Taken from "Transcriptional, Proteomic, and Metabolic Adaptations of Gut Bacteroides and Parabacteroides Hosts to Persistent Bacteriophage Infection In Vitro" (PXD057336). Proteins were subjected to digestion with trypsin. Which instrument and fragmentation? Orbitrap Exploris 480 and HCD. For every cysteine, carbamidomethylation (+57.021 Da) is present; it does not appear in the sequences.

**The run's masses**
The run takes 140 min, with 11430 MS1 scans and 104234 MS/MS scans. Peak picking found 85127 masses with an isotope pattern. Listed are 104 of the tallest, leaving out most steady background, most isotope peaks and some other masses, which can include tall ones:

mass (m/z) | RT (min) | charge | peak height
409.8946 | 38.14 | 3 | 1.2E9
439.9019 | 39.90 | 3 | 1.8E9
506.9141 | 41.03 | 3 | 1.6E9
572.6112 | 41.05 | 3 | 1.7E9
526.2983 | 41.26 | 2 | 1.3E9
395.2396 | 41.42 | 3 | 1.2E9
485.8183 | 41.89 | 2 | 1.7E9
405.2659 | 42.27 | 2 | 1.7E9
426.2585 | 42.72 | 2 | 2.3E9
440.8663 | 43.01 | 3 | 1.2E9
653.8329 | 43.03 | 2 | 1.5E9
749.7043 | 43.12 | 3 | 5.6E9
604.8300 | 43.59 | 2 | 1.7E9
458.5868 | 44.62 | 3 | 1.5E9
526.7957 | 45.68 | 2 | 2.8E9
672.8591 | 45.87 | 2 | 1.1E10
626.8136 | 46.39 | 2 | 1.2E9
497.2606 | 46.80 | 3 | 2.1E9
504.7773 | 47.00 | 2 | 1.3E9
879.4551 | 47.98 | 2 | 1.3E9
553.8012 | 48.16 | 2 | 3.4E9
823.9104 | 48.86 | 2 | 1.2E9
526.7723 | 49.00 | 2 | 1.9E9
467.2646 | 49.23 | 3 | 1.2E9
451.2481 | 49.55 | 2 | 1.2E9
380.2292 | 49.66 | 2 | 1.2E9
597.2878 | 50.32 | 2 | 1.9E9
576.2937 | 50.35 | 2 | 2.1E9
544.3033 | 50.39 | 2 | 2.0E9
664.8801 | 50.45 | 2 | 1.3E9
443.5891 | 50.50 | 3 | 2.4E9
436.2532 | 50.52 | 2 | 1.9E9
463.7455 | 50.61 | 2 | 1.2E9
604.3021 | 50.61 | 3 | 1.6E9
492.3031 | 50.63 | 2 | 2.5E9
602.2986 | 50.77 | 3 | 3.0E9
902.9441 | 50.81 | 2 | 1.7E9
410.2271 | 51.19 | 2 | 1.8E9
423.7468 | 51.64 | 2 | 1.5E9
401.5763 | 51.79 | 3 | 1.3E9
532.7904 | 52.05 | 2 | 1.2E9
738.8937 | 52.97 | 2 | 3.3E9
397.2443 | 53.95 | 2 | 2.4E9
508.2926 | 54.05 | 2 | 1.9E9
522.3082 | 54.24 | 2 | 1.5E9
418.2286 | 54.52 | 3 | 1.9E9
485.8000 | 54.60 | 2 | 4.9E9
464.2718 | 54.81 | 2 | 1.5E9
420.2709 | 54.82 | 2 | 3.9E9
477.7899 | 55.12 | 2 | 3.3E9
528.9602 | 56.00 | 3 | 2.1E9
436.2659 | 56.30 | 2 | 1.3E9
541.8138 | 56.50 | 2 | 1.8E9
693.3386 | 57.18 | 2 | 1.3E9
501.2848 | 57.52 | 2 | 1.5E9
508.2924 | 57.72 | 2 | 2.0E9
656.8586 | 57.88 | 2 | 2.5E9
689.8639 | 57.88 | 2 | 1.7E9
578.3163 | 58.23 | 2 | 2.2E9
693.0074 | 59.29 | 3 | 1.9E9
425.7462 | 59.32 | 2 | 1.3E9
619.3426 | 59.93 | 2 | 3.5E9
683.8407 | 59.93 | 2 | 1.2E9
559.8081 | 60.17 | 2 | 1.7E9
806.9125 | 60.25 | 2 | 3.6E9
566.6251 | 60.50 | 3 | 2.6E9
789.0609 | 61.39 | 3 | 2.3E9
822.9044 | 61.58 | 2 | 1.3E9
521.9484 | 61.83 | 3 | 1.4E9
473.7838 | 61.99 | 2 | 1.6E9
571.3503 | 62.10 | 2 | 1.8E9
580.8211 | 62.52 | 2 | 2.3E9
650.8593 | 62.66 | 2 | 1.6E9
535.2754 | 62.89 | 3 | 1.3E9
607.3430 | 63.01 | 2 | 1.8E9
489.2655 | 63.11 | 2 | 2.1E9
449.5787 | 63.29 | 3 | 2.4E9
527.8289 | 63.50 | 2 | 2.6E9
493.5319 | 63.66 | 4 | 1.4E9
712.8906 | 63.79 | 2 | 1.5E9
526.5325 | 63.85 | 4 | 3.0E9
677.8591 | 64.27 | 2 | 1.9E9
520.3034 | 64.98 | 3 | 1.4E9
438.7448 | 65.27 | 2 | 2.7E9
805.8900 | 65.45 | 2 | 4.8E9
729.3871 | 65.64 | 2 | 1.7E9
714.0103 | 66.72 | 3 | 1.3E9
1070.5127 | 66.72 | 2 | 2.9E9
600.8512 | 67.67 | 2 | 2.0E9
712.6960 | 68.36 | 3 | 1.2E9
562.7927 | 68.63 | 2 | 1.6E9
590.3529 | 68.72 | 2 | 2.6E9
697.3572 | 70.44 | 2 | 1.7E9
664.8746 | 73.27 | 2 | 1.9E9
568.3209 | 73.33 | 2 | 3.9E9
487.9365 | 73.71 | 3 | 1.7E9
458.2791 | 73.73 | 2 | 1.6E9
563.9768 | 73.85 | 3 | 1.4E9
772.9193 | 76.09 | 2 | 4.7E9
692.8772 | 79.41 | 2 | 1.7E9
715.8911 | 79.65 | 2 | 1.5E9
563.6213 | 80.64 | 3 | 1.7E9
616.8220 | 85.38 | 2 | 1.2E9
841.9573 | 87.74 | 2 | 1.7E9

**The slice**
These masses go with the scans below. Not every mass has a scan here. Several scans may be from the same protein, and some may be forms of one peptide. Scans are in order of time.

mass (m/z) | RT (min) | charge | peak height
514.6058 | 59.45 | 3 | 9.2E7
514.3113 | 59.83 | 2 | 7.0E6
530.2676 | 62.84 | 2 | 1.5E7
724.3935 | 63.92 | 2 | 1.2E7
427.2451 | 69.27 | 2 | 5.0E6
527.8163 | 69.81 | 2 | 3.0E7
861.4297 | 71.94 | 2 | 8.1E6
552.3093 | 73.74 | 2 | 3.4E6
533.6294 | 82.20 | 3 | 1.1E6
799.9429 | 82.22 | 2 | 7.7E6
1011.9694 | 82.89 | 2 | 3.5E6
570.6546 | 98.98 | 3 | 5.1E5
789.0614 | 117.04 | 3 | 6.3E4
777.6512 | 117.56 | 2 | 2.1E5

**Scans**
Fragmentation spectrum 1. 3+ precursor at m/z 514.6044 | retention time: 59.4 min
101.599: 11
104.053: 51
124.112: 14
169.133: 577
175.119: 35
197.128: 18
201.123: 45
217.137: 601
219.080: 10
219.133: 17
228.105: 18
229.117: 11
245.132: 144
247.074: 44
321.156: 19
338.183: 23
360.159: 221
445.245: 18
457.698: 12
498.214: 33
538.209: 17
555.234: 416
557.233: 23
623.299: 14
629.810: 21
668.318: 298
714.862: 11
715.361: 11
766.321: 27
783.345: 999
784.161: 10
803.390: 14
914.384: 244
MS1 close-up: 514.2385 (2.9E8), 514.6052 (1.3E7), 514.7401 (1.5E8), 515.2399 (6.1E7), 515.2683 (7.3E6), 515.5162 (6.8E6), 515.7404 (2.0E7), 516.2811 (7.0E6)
Candidates, best first: not identified
Some peaks fit a peptide that may have been co-isolated: LMDIGCYR [z=2] - y1 175.119, b2 245.132, y2 338.183, b3 360.159, y3 498.214, y4 555.234, y5 668.318, y6 783.345, y7 914.384

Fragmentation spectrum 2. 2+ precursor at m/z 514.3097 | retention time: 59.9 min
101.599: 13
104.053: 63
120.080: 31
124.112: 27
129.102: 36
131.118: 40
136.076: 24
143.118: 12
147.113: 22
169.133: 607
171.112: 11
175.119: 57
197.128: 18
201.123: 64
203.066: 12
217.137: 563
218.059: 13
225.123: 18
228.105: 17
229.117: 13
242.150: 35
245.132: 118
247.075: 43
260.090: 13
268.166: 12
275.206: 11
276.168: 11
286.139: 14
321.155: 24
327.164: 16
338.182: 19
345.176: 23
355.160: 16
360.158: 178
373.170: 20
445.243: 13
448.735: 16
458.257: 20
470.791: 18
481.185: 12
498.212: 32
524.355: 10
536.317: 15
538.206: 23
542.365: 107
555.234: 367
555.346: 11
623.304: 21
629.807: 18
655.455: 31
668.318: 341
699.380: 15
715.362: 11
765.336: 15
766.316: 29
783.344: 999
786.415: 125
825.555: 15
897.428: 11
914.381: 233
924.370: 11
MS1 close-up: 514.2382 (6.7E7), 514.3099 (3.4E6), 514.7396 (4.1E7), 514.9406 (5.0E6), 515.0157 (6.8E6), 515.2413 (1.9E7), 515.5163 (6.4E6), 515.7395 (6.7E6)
Candidates, best first:
1. SVDAIPGIKK - 0.60
Protein: Fe-S oxidoreductase (ERS852557_01085, A0A174PG59, Bacteroides thetaiotaomicron), if the peptide is right
Peak annotations: {"129.102": "y1-H2O", "147.113": "y1", "275.206": "y2", "345.176": "a4", "355.160": "b4-H2O", "373.170": "b4", "470.791": "y9(2+)", "542.365": "y5", "655.455": "y6"}
Further peaks fit a co-eluting peptide: LMDIGCYR [z=2] - y1 175.119, b2 245.132, y2 338.182, b3 360.158, y3 498.212, y4 555.234, y5 668.318, y6 783.344, y7 914.381

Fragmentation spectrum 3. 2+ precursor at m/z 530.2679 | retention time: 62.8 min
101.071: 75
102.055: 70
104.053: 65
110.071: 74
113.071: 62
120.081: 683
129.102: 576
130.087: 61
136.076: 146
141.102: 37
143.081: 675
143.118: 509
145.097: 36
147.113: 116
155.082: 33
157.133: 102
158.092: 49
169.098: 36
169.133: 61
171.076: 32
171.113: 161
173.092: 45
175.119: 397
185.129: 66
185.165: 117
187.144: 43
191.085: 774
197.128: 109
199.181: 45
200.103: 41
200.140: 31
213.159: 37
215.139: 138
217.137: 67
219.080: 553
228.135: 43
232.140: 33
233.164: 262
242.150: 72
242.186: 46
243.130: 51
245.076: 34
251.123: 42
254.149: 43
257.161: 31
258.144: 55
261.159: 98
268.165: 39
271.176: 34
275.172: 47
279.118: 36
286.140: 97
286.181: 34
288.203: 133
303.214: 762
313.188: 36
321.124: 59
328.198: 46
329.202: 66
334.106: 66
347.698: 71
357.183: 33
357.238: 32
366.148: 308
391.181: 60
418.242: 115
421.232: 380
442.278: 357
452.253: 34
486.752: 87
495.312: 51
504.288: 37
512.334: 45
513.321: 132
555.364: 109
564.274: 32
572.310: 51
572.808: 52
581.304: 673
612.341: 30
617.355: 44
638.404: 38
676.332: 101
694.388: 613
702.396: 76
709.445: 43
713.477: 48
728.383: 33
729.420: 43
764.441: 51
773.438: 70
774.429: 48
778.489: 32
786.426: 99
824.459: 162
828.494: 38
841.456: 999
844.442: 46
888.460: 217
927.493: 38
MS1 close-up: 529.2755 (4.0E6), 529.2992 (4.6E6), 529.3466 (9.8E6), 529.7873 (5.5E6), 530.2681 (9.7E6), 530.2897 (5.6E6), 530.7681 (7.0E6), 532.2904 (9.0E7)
Candidates, best first: no confident match
Some peaks fit a peptide that may have been co-isolated: AVDAM[+15.9949]IPIGR [z=2] - b2 171.113, y1 175.119, y2 232.140, b3 286.140, y4 442.278, y5 555.364, y6 702.396, y7 773.438, y8 888.460

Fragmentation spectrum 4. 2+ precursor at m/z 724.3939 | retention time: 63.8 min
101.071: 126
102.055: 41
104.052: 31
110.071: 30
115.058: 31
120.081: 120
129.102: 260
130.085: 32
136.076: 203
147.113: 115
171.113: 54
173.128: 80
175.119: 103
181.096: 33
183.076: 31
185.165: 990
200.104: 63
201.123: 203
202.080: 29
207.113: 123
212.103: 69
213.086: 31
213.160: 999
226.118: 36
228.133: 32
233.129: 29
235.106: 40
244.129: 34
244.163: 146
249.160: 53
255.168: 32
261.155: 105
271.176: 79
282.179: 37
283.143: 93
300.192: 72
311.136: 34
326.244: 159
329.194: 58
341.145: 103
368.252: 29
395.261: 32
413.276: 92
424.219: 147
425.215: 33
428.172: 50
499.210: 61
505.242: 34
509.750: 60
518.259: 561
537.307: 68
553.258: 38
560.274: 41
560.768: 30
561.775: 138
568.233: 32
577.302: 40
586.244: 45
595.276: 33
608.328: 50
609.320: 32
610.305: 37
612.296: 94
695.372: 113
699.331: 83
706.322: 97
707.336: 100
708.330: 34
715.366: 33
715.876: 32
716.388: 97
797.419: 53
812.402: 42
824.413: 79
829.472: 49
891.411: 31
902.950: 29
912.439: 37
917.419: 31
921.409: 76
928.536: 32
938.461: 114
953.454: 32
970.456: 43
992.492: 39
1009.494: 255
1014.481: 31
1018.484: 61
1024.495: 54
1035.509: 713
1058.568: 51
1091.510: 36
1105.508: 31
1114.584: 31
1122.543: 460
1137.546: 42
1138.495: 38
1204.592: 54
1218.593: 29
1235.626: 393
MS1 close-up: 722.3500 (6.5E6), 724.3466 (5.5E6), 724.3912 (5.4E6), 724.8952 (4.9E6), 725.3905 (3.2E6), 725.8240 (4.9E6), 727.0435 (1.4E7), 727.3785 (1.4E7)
Candidates, best first:
1. LVLSPNESAIYNK - 0.99
Protein: Fec operon regulator FecR (BILFYP9_02674, A0A6N2VK09, Bacteroides intestinalis)
Peak annotations: {"102.055": "immonium E", "129.102": "y1-H2O", "130.085": "y1-NH3", "136.076": "immonium Y", "147.113": "y1", "173.128": "int(LS-CO)", "185.165": "a2", "201.123": "int(LS)", "212.103": "int(PN)", "213.160": "b2", "244.129": "y2-NH3", "261.155": "y2", "282.179": "int(VLS-H2O)", "300.192": "int(VLS)", "326.244": "b3", "341.145": "int(PNE)", "395.261": "b4-H2O", "413.276": "b4", "424.219": "y3", "499.210": "int(PNESA)", "509.750": "y9-NH3(2+)", "518.259": "y9(2+)", "537.307": "y4", "553.258": "y10-NH3(2+)", "561.775": "y10(2+)", "612.296": "int(PNESAI)", "695.372": "y6", "715.876": "precursor-NH3(2+)", "824.413": "y7", "938.461": "y8", "1018.484": "y9-NH3", "1035.509": "y9", "1105.508": "y10-NH3", "1122.543": "y10", "1218.593": "y11-NH3", "1235.626": "y11"}

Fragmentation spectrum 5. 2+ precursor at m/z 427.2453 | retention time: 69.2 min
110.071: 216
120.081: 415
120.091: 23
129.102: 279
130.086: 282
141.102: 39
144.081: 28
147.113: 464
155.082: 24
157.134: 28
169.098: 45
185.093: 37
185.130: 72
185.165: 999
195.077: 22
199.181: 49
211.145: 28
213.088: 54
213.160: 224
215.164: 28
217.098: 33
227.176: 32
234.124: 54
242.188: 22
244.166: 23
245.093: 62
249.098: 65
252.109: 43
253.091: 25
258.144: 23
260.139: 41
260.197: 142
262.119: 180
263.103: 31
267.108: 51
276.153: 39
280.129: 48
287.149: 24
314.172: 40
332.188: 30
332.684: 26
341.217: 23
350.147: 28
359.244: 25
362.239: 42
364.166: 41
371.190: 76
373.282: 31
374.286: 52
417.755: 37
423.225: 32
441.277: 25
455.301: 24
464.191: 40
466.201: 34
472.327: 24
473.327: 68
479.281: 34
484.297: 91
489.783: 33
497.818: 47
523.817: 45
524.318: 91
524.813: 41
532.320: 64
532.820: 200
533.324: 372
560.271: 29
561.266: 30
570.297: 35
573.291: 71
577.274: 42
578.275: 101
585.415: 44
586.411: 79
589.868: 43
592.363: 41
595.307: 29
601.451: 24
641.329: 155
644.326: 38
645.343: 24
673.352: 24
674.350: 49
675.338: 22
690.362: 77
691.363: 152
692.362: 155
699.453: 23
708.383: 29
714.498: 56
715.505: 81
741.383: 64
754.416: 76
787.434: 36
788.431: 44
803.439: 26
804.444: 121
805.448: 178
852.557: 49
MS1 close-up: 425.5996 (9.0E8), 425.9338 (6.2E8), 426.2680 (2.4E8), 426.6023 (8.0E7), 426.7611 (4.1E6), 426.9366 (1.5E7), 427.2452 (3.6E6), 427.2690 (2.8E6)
Candidates, best first:
1. VLAFFEK - 0.99
Protein: histidine kinase (luxQ_12, A0A6N2WJB3, Bacteroides intestinalis)
Peak annotations: {"120.081": "immonium F", "129.102": "y1-H2O", "130.086": "y1-NH3", "147.113": "y1", "185.165": "a2", "213.160": "b2", "258.144": "y2-H2O", "276.153": "y2", "423.225": "y3", "570.297": "y4", "641.329": "y5", "754.416": "y6"}

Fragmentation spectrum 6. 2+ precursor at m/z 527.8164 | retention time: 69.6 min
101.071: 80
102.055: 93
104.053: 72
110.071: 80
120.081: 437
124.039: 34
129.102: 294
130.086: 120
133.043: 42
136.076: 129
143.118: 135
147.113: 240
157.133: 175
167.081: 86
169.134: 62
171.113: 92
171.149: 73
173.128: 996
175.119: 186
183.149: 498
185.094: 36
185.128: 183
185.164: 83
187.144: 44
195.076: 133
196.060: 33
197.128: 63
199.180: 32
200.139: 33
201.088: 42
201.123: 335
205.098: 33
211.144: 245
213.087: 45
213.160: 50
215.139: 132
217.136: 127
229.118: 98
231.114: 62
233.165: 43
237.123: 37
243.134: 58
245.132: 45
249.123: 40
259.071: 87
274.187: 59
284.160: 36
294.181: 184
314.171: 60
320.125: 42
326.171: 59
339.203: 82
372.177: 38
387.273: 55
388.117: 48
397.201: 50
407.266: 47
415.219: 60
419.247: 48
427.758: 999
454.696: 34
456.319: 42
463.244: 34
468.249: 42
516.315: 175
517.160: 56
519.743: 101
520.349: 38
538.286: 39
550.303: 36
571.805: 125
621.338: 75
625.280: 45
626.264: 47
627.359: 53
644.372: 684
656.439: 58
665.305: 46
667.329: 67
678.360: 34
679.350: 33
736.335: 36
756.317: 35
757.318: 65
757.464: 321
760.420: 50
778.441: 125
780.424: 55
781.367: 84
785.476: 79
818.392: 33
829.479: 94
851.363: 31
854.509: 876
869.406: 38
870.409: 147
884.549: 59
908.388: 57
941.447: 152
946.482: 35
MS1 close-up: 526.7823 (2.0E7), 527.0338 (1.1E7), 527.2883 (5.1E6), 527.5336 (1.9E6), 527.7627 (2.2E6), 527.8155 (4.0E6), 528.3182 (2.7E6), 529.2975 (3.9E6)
Candidates, best first:
1. SIPLQEIVR - 0.99
Protein: Fec operon regulator FecR (BILFYP9_02674, A0A6N2VK09, Bacteroides intestinalis)
Peak annotations: {"101.071": "immonium Q", "102.055": "immonium E", "173.128": "a2", "175.119": "y1", "201.123": "b2", "274.187": "y2", "339.203": "int(PLQ)", "387.273": "y3", "419.247": "y7-NH3(2+)", "427.758": "y7(2+)", "468.249": "int(PLQE)", "516.315": "y4", "644.372": "y5", "854.509": "y7"}

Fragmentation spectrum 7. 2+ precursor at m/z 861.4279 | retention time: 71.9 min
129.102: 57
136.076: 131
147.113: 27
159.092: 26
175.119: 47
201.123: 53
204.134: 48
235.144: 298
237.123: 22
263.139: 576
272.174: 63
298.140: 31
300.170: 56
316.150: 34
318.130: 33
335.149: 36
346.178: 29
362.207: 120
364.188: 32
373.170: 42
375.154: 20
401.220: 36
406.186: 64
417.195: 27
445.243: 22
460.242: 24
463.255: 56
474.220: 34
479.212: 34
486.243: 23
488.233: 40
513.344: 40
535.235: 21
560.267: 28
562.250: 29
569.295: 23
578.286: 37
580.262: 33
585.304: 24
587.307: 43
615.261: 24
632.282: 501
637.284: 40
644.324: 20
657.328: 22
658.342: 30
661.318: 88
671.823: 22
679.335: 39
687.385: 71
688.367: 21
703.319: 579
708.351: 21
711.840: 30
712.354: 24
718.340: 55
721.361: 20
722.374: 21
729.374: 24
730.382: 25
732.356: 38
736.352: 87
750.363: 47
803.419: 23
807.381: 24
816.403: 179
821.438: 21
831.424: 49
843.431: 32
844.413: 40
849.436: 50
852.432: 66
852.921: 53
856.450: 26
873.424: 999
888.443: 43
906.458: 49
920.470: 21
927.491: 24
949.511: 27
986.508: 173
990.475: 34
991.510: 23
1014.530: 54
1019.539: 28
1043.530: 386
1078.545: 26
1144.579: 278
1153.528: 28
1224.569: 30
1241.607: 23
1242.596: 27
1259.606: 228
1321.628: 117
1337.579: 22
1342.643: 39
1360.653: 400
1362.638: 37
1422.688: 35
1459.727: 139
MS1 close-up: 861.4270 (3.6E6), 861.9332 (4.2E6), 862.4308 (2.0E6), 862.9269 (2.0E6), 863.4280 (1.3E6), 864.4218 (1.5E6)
Candidates, best first:
1. VYVTDTGIGIAPEACR - 0.99
Protein: histidine kinase (luxQ_12, A0A6N2WJB3, Bacteroides intestinalis)
Peak annotations: {"136.076": "immonium Y", "175.119": "y1", "201.123": "int(VT)", "235.144": "a2", "263.139": "b2", "298.140": "int(APE)", "316.150": "int(VTD)", "318.130": "int(TDT)", "335.149": "y2", "346.178": "int(YVT-H2O)", "362.207": "b3", "364.188": "int(YVT)", "406.186": "y3", "417.195": "int(VTDT)", "445.243": "b4-H2O", "463.255": "b4", "479.212": "int(YVTD)", "535.235": "y4", "560.267": "b5-H2O", "578.286": "b5", "615.261": "y5-NH3", "632.282": "y5", "661.318": "b6-H2O", "671.823": "y13-H2O(2+)", "679.335": "b6", "703.319": "y6", "718.340": "b7-H2O", "721.361": "y14-H2O(2+)", "736.352": "b7", "816.403": "y7", "821.438": "a8", "831.424": "b8-H2O", "849.436": "b8", "852.432": "precursor-H2O(2+)", "852.921": "precursor-NH3(2+)", "873.424": "y8", "888.443": "b9-H2O", "906.458": "b9", "986.508": "y9", "1019.539": "b10", "1043.530": "y10", "1144.579": "y11", "1259.606": "y12", "1342.643": "y13-H2O", "1360.653": "y13", "1459.727": "y14"}

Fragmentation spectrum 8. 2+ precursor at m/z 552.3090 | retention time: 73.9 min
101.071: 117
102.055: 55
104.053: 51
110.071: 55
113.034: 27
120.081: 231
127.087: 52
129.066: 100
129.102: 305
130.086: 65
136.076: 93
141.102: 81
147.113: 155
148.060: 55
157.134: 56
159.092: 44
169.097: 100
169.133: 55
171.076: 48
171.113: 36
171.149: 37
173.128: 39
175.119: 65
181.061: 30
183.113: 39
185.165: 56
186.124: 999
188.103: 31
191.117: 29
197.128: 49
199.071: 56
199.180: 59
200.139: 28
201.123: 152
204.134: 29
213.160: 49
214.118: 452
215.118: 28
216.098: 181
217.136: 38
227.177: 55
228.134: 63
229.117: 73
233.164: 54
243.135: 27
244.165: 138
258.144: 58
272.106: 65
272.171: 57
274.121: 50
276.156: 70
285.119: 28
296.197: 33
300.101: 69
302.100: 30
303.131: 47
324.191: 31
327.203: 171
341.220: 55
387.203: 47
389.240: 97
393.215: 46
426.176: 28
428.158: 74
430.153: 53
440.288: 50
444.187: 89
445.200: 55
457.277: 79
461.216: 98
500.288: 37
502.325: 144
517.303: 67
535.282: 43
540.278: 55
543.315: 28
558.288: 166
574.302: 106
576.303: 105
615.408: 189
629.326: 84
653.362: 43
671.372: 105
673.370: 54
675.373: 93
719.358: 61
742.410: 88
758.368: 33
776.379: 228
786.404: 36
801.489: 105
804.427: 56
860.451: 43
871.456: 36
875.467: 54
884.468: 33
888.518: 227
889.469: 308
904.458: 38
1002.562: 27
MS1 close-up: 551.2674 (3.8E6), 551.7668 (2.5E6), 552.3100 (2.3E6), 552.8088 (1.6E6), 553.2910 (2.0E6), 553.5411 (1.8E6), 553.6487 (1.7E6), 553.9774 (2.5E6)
Candidates, best first:
1. TNSWILLEK - 0.99
Protein: Fec operon regulator FecR (BILFYP9_02674, A0A6N2VK09, Bacteroides intestinalis)
Peak annotations: {"102.055": "immonium E", "129.102": "y1-H2O", "130.086": "y1-NH3", "147.113": "y1", "159.092": "immonium W", "188.103": "a2", "199.071": "b2-NH3", "216.098": "b2", "258.144": "y2-H2O", "276.156": "y2", "285.119": "b3-H2O", "303.131": "b3", "389.240": "y3", "502.325": "y4", "615.408": "y5", "801.489": "y6", "888.518": "y7", "1002.562": "y8"}

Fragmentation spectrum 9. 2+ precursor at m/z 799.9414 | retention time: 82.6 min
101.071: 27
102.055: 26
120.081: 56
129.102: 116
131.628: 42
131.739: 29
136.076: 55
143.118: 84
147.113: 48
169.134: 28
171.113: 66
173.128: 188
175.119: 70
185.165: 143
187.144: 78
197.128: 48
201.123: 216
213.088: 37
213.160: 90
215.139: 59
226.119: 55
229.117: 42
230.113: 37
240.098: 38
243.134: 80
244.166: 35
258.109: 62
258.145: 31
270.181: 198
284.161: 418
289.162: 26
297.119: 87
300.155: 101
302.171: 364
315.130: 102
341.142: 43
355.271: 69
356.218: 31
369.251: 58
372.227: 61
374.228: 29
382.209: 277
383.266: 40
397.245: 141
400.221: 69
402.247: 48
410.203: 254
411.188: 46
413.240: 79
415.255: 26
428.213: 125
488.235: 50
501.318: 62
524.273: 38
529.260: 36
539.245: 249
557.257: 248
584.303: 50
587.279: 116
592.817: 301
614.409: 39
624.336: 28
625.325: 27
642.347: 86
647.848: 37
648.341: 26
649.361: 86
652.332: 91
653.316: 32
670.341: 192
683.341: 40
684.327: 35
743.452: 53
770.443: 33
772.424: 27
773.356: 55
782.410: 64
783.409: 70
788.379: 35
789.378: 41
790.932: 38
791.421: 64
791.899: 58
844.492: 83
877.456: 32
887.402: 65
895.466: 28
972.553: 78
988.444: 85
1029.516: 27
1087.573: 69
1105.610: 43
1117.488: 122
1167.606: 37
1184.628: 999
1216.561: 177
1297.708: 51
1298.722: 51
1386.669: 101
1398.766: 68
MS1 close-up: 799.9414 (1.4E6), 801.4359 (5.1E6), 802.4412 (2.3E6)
Candidates, best first:
1. TVTLPDQTEIVLNR - 0.90
Peak annotations: {"101.071": "immonium Q", "102.055": "immonium E", "173.128": "a2", "175.119": "y1", "201.123": "b2", "284.161": "b3-H2O", "289.162": "y2", "302.171": "b3", "397.245": "b4-H2O", "402.247": "y3", "415.255": "b4", "501.318": "y4", "584.303": "y10-NH3(2+)", "592.817": "y10(2+)", "614.409": "y5", "649.361": "y11(2+)", "684.327": "int(PDQTEI)", "743.452": "y6", "790.932": "precursor-H2O(2+)", "791.421": "precursor-NH3(2+)", "844.492": "y7", "972.553": "y8", "1087.573": "y9", "1167.606": "y10-NH3", "1184.628": "y10", "1297.708": "y11", "1298.722": "y11 iso1", "1398.766": "y12"}

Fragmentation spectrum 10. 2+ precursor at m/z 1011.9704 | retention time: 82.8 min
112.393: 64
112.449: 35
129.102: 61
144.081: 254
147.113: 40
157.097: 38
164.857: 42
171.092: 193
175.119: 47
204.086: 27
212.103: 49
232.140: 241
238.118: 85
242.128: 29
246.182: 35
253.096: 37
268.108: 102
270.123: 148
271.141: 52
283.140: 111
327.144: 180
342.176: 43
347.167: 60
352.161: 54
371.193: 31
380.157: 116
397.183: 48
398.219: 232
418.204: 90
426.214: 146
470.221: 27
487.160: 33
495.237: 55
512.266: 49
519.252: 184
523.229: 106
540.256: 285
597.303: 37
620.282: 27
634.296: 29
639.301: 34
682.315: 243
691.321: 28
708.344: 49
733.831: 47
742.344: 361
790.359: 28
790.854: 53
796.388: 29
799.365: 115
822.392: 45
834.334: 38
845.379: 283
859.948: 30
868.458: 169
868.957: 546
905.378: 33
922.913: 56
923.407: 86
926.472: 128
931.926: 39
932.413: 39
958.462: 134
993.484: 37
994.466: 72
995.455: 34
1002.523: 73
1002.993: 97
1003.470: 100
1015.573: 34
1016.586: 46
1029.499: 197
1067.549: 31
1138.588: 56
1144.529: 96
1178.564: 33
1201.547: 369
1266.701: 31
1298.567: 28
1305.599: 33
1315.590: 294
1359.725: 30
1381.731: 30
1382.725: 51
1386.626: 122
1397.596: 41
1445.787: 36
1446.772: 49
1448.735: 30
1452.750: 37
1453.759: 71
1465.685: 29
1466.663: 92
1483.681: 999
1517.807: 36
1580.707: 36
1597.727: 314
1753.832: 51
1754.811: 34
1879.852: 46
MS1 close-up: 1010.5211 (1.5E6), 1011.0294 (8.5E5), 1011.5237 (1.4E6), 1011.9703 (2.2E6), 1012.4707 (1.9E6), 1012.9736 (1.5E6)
Candidates, best first: no peptide assigned

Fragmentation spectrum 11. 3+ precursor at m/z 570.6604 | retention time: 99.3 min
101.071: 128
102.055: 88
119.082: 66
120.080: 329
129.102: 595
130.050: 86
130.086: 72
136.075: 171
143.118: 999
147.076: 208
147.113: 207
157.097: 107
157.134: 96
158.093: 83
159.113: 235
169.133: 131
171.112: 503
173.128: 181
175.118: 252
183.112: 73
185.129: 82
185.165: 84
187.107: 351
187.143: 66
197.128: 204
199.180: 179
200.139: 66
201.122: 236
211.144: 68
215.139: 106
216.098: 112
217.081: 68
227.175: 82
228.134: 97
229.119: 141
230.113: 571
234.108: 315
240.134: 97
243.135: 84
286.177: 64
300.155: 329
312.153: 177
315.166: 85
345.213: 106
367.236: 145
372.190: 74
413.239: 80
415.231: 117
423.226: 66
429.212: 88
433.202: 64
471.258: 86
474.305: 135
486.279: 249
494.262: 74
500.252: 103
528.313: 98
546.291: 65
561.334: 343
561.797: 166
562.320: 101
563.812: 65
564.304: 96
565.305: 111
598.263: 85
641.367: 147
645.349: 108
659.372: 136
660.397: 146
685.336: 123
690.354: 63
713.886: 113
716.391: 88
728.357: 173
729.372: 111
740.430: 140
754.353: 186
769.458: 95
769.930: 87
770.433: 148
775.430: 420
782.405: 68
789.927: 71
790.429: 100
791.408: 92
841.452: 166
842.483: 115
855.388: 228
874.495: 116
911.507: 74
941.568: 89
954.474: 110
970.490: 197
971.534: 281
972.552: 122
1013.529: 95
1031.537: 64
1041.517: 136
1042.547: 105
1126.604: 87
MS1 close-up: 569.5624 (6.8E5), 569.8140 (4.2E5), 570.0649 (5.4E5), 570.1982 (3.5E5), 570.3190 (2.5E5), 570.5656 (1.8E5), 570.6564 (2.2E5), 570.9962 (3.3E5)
Candidates, best first: unidentified

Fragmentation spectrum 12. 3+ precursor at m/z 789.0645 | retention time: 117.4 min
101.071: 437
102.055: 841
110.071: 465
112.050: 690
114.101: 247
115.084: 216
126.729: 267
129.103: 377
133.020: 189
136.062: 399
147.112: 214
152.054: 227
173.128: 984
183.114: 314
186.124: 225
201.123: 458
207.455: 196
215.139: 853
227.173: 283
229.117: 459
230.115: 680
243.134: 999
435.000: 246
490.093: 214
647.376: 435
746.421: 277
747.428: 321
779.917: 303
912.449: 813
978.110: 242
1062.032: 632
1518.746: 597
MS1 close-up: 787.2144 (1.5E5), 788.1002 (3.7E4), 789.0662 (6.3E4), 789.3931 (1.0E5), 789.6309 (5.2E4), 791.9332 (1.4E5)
Candidates, best first: no peptide assigned

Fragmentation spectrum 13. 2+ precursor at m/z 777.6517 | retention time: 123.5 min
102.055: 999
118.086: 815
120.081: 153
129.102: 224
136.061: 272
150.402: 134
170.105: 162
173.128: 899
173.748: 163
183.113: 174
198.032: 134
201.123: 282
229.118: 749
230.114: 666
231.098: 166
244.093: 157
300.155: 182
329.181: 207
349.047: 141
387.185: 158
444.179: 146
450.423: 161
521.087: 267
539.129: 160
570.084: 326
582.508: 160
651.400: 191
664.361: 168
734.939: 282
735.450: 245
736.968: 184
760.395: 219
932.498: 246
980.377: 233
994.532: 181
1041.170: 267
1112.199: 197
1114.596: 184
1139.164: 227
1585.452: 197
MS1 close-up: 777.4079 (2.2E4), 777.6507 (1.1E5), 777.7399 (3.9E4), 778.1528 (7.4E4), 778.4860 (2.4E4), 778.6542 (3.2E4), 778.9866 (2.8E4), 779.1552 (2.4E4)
Candidates, best first: unidentified

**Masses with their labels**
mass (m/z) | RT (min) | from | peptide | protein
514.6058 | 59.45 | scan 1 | unassigned | -
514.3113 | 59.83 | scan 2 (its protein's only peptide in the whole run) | SVDAIPGIKK (uncertain) | Fe-S oxidoreductase (A0A174PG59), if the peptide is right (rests on one peptide)
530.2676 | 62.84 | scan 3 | unassigned | -
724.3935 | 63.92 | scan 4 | LVLSPNESAIYNK | Fec operon regulator FecR (A0A6N2VK09)
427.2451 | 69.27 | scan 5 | VLAFFEK | histidine kinase (A0A6N2WJB3)
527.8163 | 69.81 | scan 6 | SIPLQEIVR | Fec operon regulator FecR (A0A6N2VK09)
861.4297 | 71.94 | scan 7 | VYVTDTGIGIAPEACR | histidine kinase (A0A6N2WJB3)
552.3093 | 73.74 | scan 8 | TNSWILLEK | Fec operon regulator FecR (A0A6N2VK09)
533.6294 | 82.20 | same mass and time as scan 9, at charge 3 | TVTLPDQTEIVLNR | -
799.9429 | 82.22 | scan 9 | TVTLPDQTEIVLNR | -
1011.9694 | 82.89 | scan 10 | unassigned | -
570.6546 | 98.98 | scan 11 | unassigned | -
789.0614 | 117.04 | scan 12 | unassigned | -
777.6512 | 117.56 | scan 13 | unassigned | -

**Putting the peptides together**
- Scans 4, 6 and 8: 3 peptides of Fec operon regulator FecR (BILFYP9_02674, A0A6N2VK09, Bacteroides intestinalis). These scans cover residues 29-37, 184-196 and 224-232 of its 293 residues.
- Scans 5 and 7: 2 peptides of histidine kinase (luxQ_12, A0A6N2WJB3, Bacteroides intestinalis). These scans cover residues 630-636 and 860-875 of its 928 residues.